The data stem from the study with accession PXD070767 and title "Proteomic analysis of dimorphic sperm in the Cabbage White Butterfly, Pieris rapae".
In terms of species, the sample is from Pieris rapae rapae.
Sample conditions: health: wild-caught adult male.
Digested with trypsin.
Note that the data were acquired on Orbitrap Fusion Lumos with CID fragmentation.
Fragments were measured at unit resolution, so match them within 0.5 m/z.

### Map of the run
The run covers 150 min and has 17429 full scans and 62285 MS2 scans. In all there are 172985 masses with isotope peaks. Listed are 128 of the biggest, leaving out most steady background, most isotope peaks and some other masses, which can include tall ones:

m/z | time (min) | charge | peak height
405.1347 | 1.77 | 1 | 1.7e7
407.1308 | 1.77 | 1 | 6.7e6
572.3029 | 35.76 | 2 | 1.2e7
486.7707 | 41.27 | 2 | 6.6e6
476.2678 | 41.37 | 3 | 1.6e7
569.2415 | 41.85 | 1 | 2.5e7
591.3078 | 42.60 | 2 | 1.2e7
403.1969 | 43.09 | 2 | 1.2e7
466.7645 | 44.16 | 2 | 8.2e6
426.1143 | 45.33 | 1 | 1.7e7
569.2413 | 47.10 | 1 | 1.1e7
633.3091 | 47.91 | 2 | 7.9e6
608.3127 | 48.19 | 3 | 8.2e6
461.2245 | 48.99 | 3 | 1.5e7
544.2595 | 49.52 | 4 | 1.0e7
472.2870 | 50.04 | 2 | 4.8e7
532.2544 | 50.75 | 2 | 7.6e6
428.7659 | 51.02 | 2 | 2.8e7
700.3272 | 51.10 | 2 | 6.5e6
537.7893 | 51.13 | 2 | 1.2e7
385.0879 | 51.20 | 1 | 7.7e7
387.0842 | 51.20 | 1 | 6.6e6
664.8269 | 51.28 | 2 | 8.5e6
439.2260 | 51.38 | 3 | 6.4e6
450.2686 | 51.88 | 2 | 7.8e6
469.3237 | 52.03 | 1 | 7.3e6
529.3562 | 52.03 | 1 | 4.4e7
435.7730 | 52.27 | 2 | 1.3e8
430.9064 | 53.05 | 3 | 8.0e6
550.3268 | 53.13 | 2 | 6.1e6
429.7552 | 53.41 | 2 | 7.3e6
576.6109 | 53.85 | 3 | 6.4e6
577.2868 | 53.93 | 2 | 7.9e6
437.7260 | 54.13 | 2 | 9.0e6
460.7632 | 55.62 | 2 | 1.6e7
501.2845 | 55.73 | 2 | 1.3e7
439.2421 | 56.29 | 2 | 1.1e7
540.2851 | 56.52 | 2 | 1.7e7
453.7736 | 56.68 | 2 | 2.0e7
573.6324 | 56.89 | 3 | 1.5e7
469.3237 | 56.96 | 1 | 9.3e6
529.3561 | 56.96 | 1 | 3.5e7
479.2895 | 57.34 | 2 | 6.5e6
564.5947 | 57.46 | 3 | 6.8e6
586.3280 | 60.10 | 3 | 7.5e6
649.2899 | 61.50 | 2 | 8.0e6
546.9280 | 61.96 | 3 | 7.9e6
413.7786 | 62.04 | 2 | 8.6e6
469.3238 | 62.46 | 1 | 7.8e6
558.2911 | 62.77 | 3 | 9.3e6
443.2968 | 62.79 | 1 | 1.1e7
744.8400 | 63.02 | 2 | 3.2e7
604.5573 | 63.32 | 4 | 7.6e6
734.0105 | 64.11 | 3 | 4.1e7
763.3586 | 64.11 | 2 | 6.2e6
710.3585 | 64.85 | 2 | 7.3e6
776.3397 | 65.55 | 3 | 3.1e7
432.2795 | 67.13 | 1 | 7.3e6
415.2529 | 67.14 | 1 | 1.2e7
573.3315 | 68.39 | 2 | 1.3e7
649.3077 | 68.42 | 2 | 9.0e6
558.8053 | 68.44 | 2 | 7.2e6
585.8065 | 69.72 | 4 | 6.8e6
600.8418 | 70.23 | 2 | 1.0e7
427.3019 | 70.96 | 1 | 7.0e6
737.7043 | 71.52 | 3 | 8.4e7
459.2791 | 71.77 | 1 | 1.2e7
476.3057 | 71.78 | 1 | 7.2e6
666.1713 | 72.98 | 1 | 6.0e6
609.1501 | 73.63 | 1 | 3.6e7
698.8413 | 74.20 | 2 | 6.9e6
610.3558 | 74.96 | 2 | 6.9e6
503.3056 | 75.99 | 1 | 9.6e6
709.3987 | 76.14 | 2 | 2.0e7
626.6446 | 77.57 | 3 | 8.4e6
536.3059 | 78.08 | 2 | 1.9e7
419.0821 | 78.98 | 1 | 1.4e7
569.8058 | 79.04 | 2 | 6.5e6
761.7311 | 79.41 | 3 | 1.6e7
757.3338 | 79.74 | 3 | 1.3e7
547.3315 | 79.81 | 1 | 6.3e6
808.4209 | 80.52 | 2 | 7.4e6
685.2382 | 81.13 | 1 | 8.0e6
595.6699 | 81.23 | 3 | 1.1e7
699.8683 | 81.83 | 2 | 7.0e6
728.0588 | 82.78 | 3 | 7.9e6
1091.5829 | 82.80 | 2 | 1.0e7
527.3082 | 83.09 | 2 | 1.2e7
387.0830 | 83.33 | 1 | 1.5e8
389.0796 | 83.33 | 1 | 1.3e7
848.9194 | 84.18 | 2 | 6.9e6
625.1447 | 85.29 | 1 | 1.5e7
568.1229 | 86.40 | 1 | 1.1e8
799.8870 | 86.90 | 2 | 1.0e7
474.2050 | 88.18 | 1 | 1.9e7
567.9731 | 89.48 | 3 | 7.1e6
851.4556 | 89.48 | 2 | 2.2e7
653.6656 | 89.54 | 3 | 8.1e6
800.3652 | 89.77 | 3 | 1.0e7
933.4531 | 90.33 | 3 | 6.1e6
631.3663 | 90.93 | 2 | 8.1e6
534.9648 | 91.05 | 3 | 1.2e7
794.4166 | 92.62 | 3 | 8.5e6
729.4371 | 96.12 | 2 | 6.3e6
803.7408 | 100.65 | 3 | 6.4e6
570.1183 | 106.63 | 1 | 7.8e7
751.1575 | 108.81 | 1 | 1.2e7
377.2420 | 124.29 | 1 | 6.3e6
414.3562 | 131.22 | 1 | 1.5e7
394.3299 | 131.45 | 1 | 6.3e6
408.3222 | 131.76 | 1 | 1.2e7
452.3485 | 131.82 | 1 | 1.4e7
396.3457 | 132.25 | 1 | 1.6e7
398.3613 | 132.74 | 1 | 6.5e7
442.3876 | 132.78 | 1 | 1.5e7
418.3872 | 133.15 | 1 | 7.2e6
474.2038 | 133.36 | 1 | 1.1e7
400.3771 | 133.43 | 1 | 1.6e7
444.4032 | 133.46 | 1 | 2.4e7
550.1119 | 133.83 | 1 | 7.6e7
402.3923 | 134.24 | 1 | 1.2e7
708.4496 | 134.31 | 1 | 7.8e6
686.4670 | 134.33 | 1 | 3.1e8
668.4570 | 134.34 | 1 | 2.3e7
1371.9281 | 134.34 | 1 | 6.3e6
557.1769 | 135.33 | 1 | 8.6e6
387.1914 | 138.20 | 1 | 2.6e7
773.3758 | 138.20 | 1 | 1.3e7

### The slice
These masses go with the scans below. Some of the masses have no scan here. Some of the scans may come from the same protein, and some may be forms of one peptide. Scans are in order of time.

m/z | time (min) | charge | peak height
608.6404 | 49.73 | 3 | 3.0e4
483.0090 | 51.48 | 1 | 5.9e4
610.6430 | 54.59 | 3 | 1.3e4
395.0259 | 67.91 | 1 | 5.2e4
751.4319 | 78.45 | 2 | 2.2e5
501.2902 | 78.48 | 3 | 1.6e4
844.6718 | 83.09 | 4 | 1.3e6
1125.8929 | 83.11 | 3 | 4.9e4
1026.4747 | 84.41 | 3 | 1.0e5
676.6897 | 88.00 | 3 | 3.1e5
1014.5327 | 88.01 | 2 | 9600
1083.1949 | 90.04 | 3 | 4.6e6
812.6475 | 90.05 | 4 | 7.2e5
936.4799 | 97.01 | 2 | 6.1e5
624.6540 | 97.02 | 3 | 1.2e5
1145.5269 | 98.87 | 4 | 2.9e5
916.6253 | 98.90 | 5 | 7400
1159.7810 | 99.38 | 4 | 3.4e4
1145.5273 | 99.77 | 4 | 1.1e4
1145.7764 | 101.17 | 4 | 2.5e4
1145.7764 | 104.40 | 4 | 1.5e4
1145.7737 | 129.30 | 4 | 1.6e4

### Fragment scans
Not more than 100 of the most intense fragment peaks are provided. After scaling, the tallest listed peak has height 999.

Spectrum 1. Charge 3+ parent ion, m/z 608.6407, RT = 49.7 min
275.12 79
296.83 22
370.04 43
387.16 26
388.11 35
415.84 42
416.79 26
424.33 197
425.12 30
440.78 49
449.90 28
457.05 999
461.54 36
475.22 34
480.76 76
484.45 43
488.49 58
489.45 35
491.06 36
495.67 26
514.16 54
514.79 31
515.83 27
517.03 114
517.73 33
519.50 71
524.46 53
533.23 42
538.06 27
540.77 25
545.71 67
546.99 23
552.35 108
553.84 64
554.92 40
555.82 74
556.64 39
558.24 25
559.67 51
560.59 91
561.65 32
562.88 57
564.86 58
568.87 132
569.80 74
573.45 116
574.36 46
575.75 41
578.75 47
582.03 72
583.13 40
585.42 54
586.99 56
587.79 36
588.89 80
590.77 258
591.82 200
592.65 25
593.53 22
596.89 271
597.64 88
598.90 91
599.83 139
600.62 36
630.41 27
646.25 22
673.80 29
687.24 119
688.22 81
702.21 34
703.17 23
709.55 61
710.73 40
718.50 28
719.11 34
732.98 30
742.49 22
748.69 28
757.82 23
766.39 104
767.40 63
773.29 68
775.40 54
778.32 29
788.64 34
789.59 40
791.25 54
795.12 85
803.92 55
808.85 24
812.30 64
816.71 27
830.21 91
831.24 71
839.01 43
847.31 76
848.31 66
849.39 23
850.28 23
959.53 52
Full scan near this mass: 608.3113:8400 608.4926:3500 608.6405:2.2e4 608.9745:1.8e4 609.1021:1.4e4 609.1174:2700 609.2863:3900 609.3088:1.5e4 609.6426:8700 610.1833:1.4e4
Identified fragments: 275.12 y3, 388.11 y4, 424.33 y8++, 517.03 y10++, 552.35 y11++, 588.89 b11-H2O++, 597.64 b11++, 687.24 y7, 766.39 b14-H2O++, 830.21 y8-NH3 or b16-H2O++, 847.31 y8
Possible peptides:
1. EIVHLQ[+0.9840]AGQC[+57.0215]GNQIGAK | medium
2. EIVHLQAGQ[+0.9840]C[+57.0215]GNQIGAK | very low
These differ only in where the modification sits.

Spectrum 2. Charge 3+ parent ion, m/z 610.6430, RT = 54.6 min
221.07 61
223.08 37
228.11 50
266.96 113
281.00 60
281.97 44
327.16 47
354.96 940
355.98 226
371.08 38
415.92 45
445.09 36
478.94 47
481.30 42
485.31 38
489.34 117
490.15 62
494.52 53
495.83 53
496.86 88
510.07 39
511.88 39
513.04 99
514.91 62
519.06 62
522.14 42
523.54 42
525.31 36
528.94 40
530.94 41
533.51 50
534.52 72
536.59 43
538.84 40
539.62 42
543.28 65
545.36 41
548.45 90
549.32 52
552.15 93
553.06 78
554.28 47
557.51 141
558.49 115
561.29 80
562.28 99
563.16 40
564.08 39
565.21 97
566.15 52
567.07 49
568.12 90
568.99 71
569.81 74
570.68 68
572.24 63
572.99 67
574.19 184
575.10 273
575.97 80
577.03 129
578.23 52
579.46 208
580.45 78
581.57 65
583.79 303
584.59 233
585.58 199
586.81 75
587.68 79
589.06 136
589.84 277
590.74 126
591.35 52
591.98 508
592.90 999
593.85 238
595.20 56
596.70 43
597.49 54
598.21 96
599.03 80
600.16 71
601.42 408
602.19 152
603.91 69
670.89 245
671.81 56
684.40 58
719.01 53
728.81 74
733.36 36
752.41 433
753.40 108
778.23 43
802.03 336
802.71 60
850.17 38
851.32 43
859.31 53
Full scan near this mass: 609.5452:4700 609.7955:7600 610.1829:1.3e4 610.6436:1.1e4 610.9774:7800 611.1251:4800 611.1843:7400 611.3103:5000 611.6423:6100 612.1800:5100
Identified fragments: 228.11 b2, 327.16 b3, 670.89 y12++, 752.41 y13++, 802.03 y14++
Possible peptides:
1. INVYYNEASGGKYVPR | low

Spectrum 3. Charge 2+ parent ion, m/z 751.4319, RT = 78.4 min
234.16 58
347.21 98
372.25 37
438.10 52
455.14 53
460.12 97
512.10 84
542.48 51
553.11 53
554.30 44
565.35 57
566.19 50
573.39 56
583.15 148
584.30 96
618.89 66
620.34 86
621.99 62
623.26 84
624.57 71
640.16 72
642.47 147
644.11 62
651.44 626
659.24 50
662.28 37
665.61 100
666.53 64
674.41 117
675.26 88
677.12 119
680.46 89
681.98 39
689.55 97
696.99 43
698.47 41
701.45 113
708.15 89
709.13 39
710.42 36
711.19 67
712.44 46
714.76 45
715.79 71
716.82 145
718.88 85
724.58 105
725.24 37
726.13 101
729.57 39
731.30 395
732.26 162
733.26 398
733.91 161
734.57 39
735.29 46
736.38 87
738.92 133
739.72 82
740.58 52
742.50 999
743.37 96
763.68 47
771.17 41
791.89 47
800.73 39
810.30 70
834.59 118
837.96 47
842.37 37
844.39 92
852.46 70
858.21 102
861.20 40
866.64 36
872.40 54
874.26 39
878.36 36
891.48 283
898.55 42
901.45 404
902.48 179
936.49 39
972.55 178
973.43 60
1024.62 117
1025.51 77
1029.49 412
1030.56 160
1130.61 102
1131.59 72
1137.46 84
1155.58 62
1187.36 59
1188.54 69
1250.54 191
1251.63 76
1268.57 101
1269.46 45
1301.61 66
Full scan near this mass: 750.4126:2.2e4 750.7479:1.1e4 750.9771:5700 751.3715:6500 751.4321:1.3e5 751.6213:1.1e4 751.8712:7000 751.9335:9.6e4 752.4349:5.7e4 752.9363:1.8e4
Identified fragments: 234.16 y2, 347.21 y3, 372.25 b5, 455.14 b6-H2O, 460.12 y4, 512.10 b7-H2O, 573.39 y5, 583.15 b8-H2O, 623.26 y14++, 640.16 b9-H2O, 642.47 y15-H2O++, 651.44 y15++, 674.41 y6, 731.30 y7, 732.26 y7 isotope, 742.50 prec-H2O++, 810.30 b11-H2O, 844.39 y8, 901.45 y9, 902.48 y9 isotope, 972.55 y10, 973.43 y10 isotope, 1029.49 y11, 1030.56 y11 isotope, 1130.61 y12, 1131.59 y12 isotope, 1137.46 b14-H2O, 1155.58 b14, 1250.54 b15-H2O, 1251.63 b15-H2O isotope, 1268.57 b15, 1269.46 b15 isotope, 1301.61 y15
Possible peptides:
1. SLGGGTGAGLGTLLISK | high

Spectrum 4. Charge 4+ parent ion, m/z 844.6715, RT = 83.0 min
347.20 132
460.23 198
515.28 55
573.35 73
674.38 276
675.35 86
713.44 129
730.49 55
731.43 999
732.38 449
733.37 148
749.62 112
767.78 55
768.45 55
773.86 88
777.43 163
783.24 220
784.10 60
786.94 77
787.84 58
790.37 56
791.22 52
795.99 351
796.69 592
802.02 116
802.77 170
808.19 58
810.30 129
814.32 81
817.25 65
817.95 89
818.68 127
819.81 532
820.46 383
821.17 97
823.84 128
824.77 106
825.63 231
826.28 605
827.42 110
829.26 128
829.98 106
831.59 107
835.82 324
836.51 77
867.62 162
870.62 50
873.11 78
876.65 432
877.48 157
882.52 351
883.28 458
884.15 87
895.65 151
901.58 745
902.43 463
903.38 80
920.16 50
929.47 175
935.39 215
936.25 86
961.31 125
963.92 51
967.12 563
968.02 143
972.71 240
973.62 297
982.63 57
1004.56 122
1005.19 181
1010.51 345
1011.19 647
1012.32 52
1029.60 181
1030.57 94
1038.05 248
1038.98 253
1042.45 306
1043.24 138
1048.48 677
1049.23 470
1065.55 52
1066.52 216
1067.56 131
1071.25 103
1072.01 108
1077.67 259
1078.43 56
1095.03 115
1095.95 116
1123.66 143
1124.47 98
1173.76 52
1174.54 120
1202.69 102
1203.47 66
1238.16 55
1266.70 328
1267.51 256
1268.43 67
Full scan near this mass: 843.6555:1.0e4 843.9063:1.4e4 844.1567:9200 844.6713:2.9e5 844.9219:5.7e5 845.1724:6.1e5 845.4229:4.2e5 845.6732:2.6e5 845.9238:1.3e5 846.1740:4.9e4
Relative to scan 3, the neutral mass is about 1873.81 Da heavier. The peaks in common include that scan's y3, y4, y5, y6, y7, y9 and y11.
Identified fragments: 347.20 y3, 460.23 y4, 573.35 y5, 674.38 y6, 713.44 y7-H2O, 731.43 y7, 732.38 y7 isotope, 790.37 b7, 819.81 y18++, 870.62 y19++, 882.52 b26+++, 901.58 y9, 902.43 y9 isotope, 1029.60 y11, 1030.57 y11 isotope, 1038.05 b18++, 1048.48 b31+++, 1066.52 b19++, 1095.03 b20++, 1123.66 b21++, 1202.69 b23++, 1238.16 b24++, 1266.70 b25++
Possible peptides:
1. KEAEGC[+57.0215]DC[+57.0215]LQGFQLTHSLGGGTGAGLGTLLISK | high

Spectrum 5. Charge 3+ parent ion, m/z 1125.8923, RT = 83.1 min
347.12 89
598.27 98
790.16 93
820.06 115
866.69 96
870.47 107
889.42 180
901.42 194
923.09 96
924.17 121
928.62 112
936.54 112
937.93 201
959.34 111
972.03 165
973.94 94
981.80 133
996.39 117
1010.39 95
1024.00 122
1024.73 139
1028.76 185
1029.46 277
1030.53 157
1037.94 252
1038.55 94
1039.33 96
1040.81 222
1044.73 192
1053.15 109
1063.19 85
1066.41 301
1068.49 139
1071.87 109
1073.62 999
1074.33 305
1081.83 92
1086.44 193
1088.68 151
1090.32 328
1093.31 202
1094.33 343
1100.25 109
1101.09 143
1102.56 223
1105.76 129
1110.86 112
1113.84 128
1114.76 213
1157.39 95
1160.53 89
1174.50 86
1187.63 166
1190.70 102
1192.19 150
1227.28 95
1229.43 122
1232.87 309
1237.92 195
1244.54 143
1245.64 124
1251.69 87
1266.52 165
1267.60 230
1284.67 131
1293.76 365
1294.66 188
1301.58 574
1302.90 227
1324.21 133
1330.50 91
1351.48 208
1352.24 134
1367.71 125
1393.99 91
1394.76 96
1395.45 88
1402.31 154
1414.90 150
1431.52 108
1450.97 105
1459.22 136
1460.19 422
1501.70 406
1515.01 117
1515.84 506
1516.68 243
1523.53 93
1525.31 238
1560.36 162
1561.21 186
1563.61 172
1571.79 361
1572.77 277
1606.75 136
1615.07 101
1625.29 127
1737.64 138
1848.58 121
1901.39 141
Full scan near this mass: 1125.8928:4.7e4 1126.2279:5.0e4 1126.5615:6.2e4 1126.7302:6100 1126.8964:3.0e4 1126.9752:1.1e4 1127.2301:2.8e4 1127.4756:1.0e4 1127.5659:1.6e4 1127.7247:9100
Same neutral mass as scan 4, at another charge and at about the same time. The peaks in common include scan 4's b19++, b24++, b25++, y3, y9, y11, y18++ and y19++.
Identified fragments: 347.12 y3, 790.16 b7, 820.06 y18++, 870.47 y19++, 901.42 y9, 937.93 b16++, 1029.46 y11, 1030.53 y11 isotope, 1037.94 b18++, 1063.19 b9, 1066.41 b19++, 1093.31 y23++, 1157.39 y24++, 1187.63 y13, 1237.92 b24++, 1244.54 y14, 1245.64 y14 isotope, 1266.52 b25++, 1284.67 y15-NH3 or y26-H2O++, 1293.76 y26++, 1301.58 y15, 1351.48 b27++ or y27++, 1395.45 b12, 1402.31 b28++, 1414.90 y16, 1431.52 y28++, 1460.19 y29++, 1501.70 y17, 1523.53 b13, 1571.79 b31++, 1615.07 b32++ or y32-H2O++, 1737.64 b15
Possible peptides:
1. KEAEGC[+57.0215]DC[+57.0215]LQGFQLTHSLGGGTGAGLGTLLISK | high

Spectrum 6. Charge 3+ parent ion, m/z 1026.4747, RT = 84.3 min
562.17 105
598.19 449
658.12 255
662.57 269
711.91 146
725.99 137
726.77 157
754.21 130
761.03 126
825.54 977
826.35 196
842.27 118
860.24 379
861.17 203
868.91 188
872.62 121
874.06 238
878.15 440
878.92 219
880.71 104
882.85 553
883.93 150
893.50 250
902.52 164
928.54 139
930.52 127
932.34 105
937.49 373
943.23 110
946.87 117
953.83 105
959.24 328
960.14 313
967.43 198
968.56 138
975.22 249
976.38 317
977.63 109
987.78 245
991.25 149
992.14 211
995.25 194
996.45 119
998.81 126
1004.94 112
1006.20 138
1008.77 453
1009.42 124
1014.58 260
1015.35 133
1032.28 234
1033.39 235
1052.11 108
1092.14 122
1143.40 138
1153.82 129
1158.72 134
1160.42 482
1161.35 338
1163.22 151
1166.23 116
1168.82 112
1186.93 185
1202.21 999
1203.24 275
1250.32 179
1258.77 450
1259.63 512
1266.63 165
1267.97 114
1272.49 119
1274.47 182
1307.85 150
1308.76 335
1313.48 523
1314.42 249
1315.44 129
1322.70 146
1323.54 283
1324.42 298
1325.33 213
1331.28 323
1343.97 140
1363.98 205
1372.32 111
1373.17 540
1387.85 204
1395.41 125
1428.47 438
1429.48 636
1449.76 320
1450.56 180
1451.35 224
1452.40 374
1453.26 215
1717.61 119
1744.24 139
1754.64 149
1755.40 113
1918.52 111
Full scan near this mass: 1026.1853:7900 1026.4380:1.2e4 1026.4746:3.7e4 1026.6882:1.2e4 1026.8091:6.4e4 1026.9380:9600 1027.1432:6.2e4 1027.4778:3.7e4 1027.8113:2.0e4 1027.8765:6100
Identified fragments: 562.17 b4, 726.77 y13++, 754.21 b13-H2O++, 825.54 y15++, 842.27 b15++ or y7-H2O, 860.24 y7, 861.17 y7 isotope, 868.91 b16-H2O++, 872.62 y24+++, 878.15 b16++, 882.85 y16++, 959.24 b17++, 975.22 y8, 1032.28 y9, 1052.11 b19++, 1143.40 b9, 1158.72 y21++, 1160.42 y10, 1161.35 y10 isotope, 1202.21 y22++, 1258.77 y23++, 1313.48 b11, 1314.42 b11 isotope, 1323.54 y11, 1331.28 b24++, 1387.85 b25++, 1428.47 b12, 1452.40 b26++, 1754.64 b16
Possible peptides:
1. FWEVISDEHGIDPTGAYQGDSDLQLER | high

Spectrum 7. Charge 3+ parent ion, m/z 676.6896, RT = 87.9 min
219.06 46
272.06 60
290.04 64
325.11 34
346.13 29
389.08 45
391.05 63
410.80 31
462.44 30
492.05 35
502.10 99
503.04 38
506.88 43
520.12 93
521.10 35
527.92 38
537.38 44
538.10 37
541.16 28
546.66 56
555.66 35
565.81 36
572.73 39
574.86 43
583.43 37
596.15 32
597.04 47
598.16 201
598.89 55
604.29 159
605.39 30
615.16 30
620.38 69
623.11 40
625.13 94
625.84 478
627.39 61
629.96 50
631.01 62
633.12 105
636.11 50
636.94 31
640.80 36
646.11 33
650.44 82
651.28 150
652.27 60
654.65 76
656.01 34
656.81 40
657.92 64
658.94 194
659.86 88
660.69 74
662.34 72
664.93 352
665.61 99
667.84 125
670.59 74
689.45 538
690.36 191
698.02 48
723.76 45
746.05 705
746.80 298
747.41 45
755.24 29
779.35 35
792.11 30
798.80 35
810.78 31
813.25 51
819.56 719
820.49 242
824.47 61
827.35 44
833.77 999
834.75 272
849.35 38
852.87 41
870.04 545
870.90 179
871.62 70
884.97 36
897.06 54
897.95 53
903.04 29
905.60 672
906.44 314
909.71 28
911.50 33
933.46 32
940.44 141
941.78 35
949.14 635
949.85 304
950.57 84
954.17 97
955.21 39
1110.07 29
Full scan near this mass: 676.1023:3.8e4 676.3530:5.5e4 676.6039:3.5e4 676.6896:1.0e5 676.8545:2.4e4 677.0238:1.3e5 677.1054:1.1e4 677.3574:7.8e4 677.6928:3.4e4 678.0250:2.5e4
Identified fragments: 219.06 b2, 290.04 b3, 391.05 b4, 520.12 b5-H2O, 521.10 b5-H2O isotope, 538.10 b5, 604.29 y16+++ or y10++, 633.12 y17+++ or b6-H2O, 651.28 b6, 652.27 b6 isotope, 689.45 y12++, 746.05 y13++, 819.56 y14++, 870.04 y15++, 905.60 y16++, 933.46 y7, 949.14 y17++
Possible peptides:
1. MSATFIGNTTAIQELFKR | high

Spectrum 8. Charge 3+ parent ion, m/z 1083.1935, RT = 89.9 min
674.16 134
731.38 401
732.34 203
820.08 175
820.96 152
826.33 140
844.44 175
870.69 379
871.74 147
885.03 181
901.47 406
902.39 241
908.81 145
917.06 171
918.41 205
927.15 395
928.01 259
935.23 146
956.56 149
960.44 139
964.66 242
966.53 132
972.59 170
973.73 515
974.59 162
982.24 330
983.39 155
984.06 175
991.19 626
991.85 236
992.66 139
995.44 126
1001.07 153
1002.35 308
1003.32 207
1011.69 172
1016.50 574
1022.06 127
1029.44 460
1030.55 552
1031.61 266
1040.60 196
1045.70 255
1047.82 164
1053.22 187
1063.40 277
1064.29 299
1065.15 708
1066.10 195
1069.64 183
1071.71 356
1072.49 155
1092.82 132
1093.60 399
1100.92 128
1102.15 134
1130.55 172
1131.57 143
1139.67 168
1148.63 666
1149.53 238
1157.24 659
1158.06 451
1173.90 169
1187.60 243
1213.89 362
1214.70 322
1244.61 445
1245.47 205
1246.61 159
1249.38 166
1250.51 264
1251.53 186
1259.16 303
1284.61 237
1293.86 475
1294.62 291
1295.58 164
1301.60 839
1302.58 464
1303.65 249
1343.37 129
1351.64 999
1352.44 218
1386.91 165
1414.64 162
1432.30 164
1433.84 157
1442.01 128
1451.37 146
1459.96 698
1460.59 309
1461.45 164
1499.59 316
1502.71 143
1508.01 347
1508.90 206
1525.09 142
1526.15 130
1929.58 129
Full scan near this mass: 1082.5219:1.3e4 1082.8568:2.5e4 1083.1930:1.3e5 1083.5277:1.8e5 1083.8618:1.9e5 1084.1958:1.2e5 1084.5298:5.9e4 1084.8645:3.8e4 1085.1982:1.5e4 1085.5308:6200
Against scan 5, the neutral mass is about 128.10 Da lighter. The peaks in common include scan 5's y15, y16, y18++, y19++, y23++, y24++, y26++ and y29++. Moved by the same mass, divided by the ion's charge: that scan's b9 to 935.23 (b8 here), b19++ to 1002.35 (b18++ here), b24++ to 1173.90 (b23++ here), b31++ to 1508.01 (b30++ here).
Identified fragments: 731.38 y7, 732.34 y7 isotope, 820.08 y18++, 844.44 y8, 870.69 y19++, 901.47 y9, 902.39 y9 isotope, 927.15 y20++, 935.23 b8, 972.59 y10, 973.73 b17++ or y29+++, 991.19 y21++, 1002.35 b18++, 1016.50 y30+++, 1029.44 y11, 1063.40 b9, 1093.60 y23++, 1100.92 b21-H2O++, 1130.55 y12, 1131.57 y12 isotope, 1157.24 y24++, 1173.90 b23++, 1187.60 y13, 1213.89 y25++, 1244.61 y14, 1245.47 y14 isotope, 1249.38 b11-H2O, 1259.16 b25++, 1284.61 y15-NH3 or y26-H2O++, 1293.86 y26++, 1301.60 y15, 1302.58 y15 isotope, 1351.64 y27++, 1414.64 y16, 1451.37 b29++ or y29-NH3++, 1459.96 y29++, 1508.01 b30++
Possible peptides:
1. EAEGC[+57.0215]DC[+57.0215]LQGFQLTHSLGGGTGAGLGTLLISK | high

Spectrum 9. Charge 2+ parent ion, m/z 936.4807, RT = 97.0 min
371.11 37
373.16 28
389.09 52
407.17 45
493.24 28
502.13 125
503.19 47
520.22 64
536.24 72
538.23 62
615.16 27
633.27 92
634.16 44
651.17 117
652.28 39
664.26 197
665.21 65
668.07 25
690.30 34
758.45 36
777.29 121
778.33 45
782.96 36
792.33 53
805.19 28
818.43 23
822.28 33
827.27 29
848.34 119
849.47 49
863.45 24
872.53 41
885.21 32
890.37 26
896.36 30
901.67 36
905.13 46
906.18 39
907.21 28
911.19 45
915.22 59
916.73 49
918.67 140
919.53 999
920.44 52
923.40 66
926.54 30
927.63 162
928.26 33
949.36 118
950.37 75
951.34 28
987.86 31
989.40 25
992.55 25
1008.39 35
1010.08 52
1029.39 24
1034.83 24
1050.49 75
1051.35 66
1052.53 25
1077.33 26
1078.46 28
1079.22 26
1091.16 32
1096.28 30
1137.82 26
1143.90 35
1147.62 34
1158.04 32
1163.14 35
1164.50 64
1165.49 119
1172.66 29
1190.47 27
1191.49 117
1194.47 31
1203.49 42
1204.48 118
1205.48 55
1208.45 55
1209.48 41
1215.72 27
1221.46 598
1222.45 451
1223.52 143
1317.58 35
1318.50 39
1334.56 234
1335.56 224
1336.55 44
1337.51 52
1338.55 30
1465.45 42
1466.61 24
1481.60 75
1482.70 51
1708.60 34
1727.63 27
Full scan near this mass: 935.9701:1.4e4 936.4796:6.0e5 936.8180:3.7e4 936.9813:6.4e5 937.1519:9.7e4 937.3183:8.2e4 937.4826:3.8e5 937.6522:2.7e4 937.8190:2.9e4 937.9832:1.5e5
Relative to scan 7, the neutral mass is about 156.10 Da lighter. Recurring here: that scan's b5 and b6. Shifted by that mass, divided by the ion's charge: that scan's y7 to 777.29 (y6 here), y16++ to 827.27 (y15++ here).
Identified fragments: 389.09 y3-H2O, 407.17 y3, 536.24 y4, 538.23 b5, 633.27 b6-H2O, 651.17 b6, 652.28 b6 isotope, 664.26 y5, 665.21 y5 isotope, 777.29 y6, 778.33 y6 isotope, 805.19 b8-NH3, 822.28 b8, 827.27 y15++, 848.34 y7, 849.47 y7 isotope, 923.40 b9, 927.63 prec-H2O++, 949.36 y8, 950.37 y8 isotope, 1050.49 y9, 1077.33 b11-H2O, 1164.50 y10, 1190.47 b12-H2O, 1191.49 b12-NH3, 1203.49 y11-H2O, 1204.48 y11-NH3, 1205.48 y11-NH3 isotope, 1208.45 b12, 1209.48 b12 isotope, 1221.46 y11, 1222.45 y11 isotope, 1317.58 y12-NH3, 1318.50 b13-H2O, 1334.56 y12, 1335.56 y12 isotope, 1336.55 b13, 1481.60 y13, 1482.70 y13 isotope, 1708.60 b16-NH3
Possible peptides:
1. MSATFIGNTTAIQELFK | high

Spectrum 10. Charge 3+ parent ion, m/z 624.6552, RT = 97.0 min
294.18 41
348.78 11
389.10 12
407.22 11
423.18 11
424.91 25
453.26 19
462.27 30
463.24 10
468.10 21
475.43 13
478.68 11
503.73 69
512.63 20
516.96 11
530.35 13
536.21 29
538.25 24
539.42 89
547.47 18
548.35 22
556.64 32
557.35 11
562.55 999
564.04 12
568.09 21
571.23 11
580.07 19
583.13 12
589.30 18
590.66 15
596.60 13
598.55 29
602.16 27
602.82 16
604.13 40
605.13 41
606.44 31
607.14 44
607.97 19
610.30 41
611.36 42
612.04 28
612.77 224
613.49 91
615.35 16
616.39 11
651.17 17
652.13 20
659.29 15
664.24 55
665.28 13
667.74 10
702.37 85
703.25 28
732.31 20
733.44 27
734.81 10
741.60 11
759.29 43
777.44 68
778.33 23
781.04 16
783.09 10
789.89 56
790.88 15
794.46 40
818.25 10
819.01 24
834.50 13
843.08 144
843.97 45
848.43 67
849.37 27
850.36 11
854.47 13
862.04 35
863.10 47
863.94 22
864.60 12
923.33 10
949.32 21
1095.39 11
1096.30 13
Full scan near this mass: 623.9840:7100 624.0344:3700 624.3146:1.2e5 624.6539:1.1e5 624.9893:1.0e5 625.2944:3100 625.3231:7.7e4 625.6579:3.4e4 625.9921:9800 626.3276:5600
The same neutral mass as scan 9, in a different charge state and at about the same time. Shared peaks include scan 9's b5, y4, y5, y6 and y7.
Identified fragments: 294.18 y2, 462.27 b9++, 536.21 y4, 538.25 b5, 539.42 b11-H2O++, 548.35 b11++, 611.36 y11++, 664.24 y5, 665.28 y5 isotope, 777.44 y6, 778.33 y6 isotope, 789.89 b15++, 848.43 y7, 849.37 y7 isotope
Possible peptides:
1. MSATFIGNTTAIQELFK | fairly high

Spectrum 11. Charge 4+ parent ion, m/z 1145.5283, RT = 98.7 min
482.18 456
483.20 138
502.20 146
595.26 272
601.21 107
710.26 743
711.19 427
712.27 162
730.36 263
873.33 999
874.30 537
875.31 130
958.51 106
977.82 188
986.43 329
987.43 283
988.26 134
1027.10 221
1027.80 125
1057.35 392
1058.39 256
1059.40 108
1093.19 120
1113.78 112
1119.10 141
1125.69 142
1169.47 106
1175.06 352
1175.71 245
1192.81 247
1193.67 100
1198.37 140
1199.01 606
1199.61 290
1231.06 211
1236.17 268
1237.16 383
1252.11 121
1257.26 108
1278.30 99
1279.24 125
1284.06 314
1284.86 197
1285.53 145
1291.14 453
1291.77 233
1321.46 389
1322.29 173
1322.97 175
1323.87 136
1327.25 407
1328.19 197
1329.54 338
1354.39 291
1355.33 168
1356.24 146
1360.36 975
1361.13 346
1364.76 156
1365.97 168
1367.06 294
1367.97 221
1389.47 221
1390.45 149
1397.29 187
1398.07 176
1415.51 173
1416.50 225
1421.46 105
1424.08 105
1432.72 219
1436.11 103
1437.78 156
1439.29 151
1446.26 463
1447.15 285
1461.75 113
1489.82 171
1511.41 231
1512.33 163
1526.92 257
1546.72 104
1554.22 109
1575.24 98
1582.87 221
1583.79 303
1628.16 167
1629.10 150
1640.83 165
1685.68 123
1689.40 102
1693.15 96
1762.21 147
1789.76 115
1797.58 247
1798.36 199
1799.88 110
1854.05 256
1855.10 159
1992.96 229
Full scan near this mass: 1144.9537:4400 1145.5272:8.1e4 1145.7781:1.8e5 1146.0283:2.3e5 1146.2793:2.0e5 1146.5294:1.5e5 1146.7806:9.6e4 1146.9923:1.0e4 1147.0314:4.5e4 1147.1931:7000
Identified fragments: 482.18 y3, 483.20 y3 isotope, 502.20 b5, 595.26 y4, 601.21 b6, 710.26 y5, 711.19 y5 isotope, 730.36 b7, 873.33 y6, 874.30 y6 isotope, 986.43 y7, 1027.10 b19++, 1057.35 y8, 1058.39 y8 isotope, 1169.47 y9-NH3, 1199.01 b22++, 1284.06 y32+++, 1321.46 b24++, 1327.25 y33+++, 1364.76 b25++, 1415.51 y11, 1446.26 b26++, 1582.87 b28++, 1762.21 b31++, 1797.58 b32++, 1854.05 b33++, 1992.96 b35++
Possible peptides:
1. VSDTVVEPYNATLSVHQLVENTDESYC[+57.0215]IDNEALYDIC[+57.0215]FR | high

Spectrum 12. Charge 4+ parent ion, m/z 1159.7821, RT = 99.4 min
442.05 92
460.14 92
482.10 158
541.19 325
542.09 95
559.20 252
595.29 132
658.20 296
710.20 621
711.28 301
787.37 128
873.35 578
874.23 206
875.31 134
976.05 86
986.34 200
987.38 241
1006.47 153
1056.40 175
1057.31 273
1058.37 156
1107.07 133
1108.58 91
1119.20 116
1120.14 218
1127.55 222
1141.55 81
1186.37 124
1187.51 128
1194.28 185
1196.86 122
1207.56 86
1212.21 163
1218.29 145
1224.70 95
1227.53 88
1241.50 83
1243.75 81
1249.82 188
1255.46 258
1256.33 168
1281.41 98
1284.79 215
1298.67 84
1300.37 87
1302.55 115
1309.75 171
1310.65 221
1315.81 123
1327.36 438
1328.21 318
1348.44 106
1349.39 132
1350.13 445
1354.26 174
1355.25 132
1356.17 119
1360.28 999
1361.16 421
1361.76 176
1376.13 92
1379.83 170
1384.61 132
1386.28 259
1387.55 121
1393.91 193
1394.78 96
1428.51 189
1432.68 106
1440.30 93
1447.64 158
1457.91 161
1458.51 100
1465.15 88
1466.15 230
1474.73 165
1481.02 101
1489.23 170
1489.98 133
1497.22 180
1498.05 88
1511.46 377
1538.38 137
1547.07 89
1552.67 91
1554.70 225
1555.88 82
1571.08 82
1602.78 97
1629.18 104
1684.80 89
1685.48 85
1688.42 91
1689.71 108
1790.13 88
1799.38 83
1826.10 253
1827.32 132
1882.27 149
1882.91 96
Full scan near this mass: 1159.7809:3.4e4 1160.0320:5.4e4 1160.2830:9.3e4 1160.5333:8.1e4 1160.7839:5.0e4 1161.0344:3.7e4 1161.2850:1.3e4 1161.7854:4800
Against scan 11, this peptide measures about 57.02 Da heavier. Recurring here: scan 11's y3, y4, y5, y6, y7 and y8. Shifted by that mass, divided by the ion's charge: scan 11's b5 to 559.20, b6 to 658.20, b7 to 787.37, b22++ to 1227.53, b24++ to 1350.13.
Identified fragments: 442.05 b4-H2O, 460.14 b4, 482.10 y3, 541.19 b5-H2O, 542.09 b5-H2O isotope, 559.20 b5, 595.29 y4, 658.20 b6, 710.20 y5, 711.28 y5 isotope, 787.37 b7, 873.35 y6, 874.23 y6 isotope, 986.34 y7, 1057.31 y8, 1058.37 y8 isotope, 1120.14 b20++, 1186.37 y9, 1227.53 b22++, 1300.37 y10, 1350.13 b24++, 1360.28 y34+++, 1474.73 b26++, 1554.70 b27++, 1790.13 b31++, 1882.27 b33++
Possible peptides:
1. [+57.0215]-VSDTVVEPYNATLSVHQLVENTDESYC[+57.0215]IDNEALYDIC[+57.0215]FR | medium

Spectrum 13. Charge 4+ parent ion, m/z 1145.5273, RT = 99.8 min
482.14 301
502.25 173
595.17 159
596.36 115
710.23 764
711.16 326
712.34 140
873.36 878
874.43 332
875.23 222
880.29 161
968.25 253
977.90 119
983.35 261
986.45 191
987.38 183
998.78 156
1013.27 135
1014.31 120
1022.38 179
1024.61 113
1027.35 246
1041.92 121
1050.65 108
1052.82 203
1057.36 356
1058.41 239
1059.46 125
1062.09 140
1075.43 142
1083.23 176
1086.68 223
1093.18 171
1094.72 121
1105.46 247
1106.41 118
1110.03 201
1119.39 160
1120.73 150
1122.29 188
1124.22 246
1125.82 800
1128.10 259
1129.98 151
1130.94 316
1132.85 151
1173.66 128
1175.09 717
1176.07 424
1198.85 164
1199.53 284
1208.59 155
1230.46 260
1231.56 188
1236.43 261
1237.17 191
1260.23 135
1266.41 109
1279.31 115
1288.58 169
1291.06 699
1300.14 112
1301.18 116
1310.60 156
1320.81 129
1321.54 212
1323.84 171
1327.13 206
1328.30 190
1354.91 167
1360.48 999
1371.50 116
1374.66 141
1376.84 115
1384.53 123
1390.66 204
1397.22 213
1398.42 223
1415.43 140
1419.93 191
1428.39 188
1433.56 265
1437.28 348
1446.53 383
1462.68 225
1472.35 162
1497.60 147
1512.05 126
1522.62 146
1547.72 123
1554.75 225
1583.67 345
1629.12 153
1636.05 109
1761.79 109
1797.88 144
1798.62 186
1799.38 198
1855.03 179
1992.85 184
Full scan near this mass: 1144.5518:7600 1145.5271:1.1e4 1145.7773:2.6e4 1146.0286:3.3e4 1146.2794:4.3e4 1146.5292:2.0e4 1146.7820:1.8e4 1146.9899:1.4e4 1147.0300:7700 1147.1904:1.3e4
The same precursor as scan 11. Shared peaks include scan 11's b35++, y3, y4, y5, y6, y7, y8 and y11.
Identified fragments: 482.14 y3, 502.25 b5, 595.17 y4, 710.23 y5, 711.16 y5 isotope, 873.36 y6, 874.43 y6 isotope, 986.45 y7, 1057.36 y8, 1058.41 y8 isotope, 1199.53 y19++ or b22++, 1415.43 y11, 1437.28 b26-H2O++, 1446.53 b26++, 1547.72 a15, 1761.79 b31++, 1992.85 b35++
Possible peptides:
1. VSDTVVEPYNATLSVHQLVENTDESYC[+57.0215]IDNEALYDIC[+57.0215]FR | fairly high

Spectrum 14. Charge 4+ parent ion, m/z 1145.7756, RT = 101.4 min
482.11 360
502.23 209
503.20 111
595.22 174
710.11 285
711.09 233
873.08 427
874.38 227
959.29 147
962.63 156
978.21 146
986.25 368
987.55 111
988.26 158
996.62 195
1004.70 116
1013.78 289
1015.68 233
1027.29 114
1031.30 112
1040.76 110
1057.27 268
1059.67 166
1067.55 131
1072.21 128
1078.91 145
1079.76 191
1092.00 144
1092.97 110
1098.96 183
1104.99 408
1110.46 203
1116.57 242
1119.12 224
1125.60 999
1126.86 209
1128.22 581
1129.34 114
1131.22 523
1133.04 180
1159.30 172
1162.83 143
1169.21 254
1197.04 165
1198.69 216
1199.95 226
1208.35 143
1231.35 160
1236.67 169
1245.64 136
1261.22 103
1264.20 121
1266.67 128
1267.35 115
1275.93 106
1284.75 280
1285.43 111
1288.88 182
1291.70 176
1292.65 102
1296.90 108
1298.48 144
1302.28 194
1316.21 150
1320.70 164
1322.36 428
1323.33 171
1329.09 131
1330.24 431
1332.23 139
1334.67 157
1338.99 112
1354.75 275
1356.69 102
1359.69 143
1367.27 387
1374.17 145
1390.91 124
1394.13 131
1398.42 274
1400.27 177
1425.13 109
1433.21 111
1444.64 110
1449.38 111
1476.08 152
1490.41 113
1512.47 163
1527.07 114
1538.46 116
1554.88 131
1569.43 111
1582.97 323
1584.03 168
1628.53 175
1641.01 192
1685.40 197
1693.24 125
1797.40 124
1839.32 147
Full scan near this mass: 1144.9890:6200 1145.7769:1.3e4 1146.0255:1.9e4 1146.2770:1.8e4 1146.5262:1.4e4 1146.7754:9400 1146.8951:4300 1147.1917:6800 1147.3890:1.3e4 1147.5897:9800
Identified fragments: 482.11 y3, 502.23 b5, 595.22 y4, 710.11 y5, 873.08 y6, 986.25 y7, 1057.27 y8, 1092.00 y17++ or b20++, 1264.20 y20++, 1398.42 y11-NH3, 1582.97 b28++, 1797.40 b32++
Possible peptides:
1. VSDTVVEPYNATLSVHQLVENTDESYC[+57.0215]IDNEALYDIC[+57.0215]FR via the M+1 peak | medium
2. VSDTVVEPYN[+0.9840]ATLSVHQLVENTDESYC[+57.0215]IDNEALYDIC[+57.0215]FR | very low

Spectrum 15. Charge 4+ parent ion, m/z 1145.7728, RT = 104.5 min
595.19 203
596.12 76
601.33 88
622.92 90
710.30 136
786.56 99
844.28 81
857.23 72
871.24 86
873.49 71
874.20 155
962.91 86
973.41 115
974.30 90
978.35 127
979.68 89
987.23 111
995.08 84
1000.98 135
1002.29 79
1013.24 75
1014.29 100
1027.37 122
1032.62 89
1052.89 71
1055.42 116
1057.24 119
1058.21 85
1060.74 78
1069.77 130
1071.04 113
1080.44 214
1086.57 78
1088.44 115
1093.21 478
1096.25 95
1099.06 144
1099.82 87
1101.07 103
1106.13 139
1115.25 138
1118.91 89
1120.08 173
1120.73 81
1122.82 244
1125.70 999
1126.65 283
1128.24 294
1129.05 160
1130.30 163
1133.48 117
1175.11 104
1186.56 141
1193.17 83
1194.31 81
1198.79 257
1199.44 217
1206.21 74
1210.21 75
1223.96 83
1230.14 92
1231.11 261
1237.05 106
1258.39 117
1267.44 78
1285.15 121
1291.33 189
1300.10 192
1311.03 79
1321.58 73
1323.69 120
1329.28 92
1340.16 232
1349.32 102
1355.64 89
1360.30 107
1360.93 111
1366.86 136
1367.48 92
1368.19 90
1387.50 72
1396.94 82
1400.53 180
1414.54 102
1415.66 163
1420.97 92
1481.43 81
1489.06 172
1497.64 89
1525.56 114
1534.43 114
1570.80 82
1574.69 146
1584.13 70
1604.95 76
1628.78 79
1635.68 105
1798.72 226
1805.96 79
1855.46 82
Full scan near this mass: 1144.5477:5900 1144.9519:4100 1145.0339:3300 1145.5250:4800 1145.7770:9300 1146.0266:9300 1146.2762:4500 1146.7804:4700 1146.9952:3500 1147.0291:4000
Identified fragments: 595.19 y4, 596.12 y4 isotope, 601.33 b6, 710.30 y5, 857.23 b16++, 873.49 y6, 1002.29 y24+++, 1088.44 b10-NH3, 1186.56 y9, 1199.44 y19++ or b22++, 1415.66 y11
Possible peptides:
1. VSDTVVEPYN[+0.9840]ATLSVHQLVENTDESYC[+57.0215]IDNEALYDIC[+57.0215]FR | very low
2. VSDTVVEPYNATLSVHQ[+0.9840]LVENTDESYC[+57.0215]IDNEALYDIC[+57.0215]FR | very low
3. VSDTVVEPYNATLSVHQLVEN[+0.9840]TDESYC[+57.0215]IDNEALYDIC[+57.0215]FR | very low
These differ only in where the modification sits.

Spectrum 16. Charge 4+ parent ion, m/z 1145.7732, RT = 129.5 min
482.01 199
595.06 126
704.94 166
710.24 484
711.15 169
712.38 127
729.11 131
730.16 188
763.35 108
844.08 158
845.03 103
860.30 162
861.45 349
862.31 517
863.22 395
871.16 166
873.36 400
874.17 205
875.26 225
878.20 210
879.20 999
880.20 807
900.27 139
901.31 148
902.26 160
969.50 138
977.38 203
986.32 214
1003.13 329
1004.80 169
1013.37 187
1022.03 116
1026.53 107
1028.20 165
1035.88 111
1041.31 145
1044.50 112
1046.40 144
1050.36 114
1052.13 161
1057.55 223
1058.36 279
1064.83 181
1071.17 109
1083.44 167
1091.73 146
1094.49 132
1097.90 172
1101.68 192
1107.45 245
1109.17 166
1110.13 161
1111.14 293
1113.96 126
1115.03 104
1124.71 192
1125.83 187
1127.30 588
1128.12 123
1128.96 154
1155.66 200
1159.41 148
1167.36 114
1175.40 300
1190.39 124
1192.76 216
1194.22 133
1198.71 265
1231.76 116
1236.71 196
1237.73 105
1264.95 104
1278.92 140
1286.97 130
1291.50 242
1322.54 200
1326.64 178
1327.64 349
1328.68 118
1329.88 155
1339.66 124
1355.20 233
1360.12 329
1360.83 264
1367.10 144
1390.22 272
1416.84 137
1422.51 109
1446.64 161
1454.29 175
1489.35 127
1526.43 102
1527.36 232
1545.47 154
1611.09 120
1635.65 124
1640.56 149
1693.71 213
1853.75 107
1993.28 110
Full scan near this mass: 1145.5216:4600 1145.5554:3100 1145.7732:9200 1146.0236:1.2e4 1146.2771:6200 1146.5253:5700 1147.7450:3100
Relative to scan 11, this peptide measures about 0.98 Da heavier. The peaks in common include scan 11's b35++, y3, y4, y5, y6, y7, y8 and y33+++.
Identified fragments: 482.01 y3, 595.06 y4, 710.24 y5, 711.15 y5 isotope, 730.16 b7, 873.36 y6, 874.17 y6 isotope, 977.38 b18++, 986.32 y7, 1057.55 y8, 1091.73 b20++, 1175.40 b11, 1327.64 y33+++, 1360.12 y34+++, 1526.43 b27++, 1640.56 b29++, 1993.28 b35++
Possible peptides:
1. VSDTVVEPYNATLSVHQLVENTDESYC[+57.0215]IDN[+0.9840]EALYDIC[+57.0215]FR | low
2. VSDTVVEPYNATLSVHQLVEN[+0.9840]TDESYC[+57.0215]IDNEALYDIC[+57.0215]FR | very low
3. VSDTVVEPYNATLSVHQLVENTDESYC[+57.0215]IDNEALYDIC[+57.0215]FR via the M+1 peak | very low

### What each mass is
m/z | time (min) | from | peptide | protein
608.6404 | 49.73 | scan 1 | EIVHLQ[+0.9840]AGQC[+57.0215]GNQIGAK (site uncertain) | Tubulin beta chain (A0A9P0TPY5)
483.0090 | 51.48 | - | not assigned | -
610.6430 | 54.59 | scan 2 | INVYYNEASGGKYVPR (only a guess) | a variant or close relative of Tubulin beta chain (A0A9P0TPY5), if the peptide is right
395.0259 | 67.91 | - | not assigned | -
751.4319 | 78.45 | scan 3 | SLGGGTGAGLGTLLISK | Tubulin beta chain (A0A9P0TPY5)
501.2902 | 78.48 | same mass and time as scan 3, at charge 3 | SLGGGTGAGLGTLLISK | Tubulin beta chain (A0A9P0TPY5)
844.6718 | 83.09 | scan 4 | KEAEGC[+57.0215]DC[+57.0215]LQGFQLTHSLGGGTGAGLGTLLISK | Tubulin beta chain (A0A9P0TPY5)
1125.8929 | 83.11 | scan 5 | KEAEGC[+57.0215]DC[+57.0215]LQGFQLTHSLGGGTGAGLGTLLISK | Tubulin beta chain (A0A9P0TPY5)
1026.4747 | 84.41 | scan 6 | FWEVISDEHGIDPTGAYQGDSDLQLER | a variant or close relative of Tubulin beta chain (A0A9P0TPY5)
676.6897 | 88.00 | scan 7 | MSATFIGNTTAIQELFKR | a variant or close relative of Tubulin beta chain (A0A9P0TPY5)
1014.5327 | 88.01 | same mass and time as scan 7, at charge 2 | MSATFIGNTTAIQELFKR | a variant or close relative of Tubulin beta chain (A0A9P0TPY5)
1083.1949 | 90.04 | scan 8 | EAEGC[+57.0215]DC[+57.0215]LQGFQLTHSLGGGTGAGLGTLLISK | Tubulin beta chain (A0A9P0TPY5)
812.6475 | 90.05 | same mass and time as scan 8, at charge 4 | EAEGC[+57.0215]DC[+57.0215]LQGFQLTHSLGGGTGAGLGTLLISK | Tubulin beta chain (A0A9P0TPY5)
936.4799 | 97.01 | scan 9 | MSATFIGNTTAIQELFK | a variant or close relative of Tubulin beta chain (A0A9P0TPY5)
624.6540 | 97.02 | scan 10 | MSATFIGNTTAIQELFK | a variant or close relative of Tubulin beta chain (A0A9P0TPY5)
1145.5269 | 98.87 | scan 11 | VSDTVVEPYNATLSVHQLVENTDESYC[+57.0215]IDNEALYDIC[+57.0215]FR | Tubulin beta chain (A0A9P0TPY5)
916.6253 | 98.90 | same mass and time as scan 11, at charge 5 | VSDTVVEPYNATLSVHQLVENTDESYC[+57.0215]IDNEALYDIC[+57.0215]FR | Tubulin beta chain (A0A9P0TPY5)
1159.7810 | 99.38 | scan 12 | [+57.0215]-VSDTVVEPYNATLSVHQLVENTDESYC[+57.0215]IDNEALYDIC[+57.0215]FR (uncertain) | Tubulin beta chain (A0A9P0TPY5), if the peptide is right
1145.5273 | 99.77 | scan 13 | VSDTVVEPYNATLSVHQLVENTDESYC[+57.0215]IDNEALYDIC[+57.0215]FR | Tubulin beta chain (A0A9P0TPY5)
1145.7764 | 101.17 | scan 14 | VSDTVVEPYNATLSVHQLVENTDESYC[+57.0215]IDNEALYDIC[+57.0215]FR via the M+1 peak (uncertain) | Tubulin beta chain (A0A9P0TPY5), if the peptide is right
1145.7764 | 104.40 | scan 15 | VSDTVVEPYN[+0.9840]ATLSVHQLVENTDESYC[+57.0215]IDNEALYDIC[+57.0215]FR (only a guess) | Tubulin beta chain (A0A9P0TPY5), if the peptide is right
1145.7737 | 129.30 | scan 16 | VSDTVVEPYNATLSVHQLVENTDESYC[+57.0215]IDN[+0.9840]EALYDIC[+57.0215]FR (modification uncertain) | Tubulin beta chain (A0A9P0TPY5)

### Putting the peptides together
- Scans 1, 3, 4, 5, 6, 7, 8, 9, 10, 11, 13 and 16: 8 peptides of Tubulin beta chain (PIBRA_LOCUS9091, A0A9P0TPY5, Pieris brassicae) or of its close relatives. Scans 2, 12, 14 and 15 may belong here too.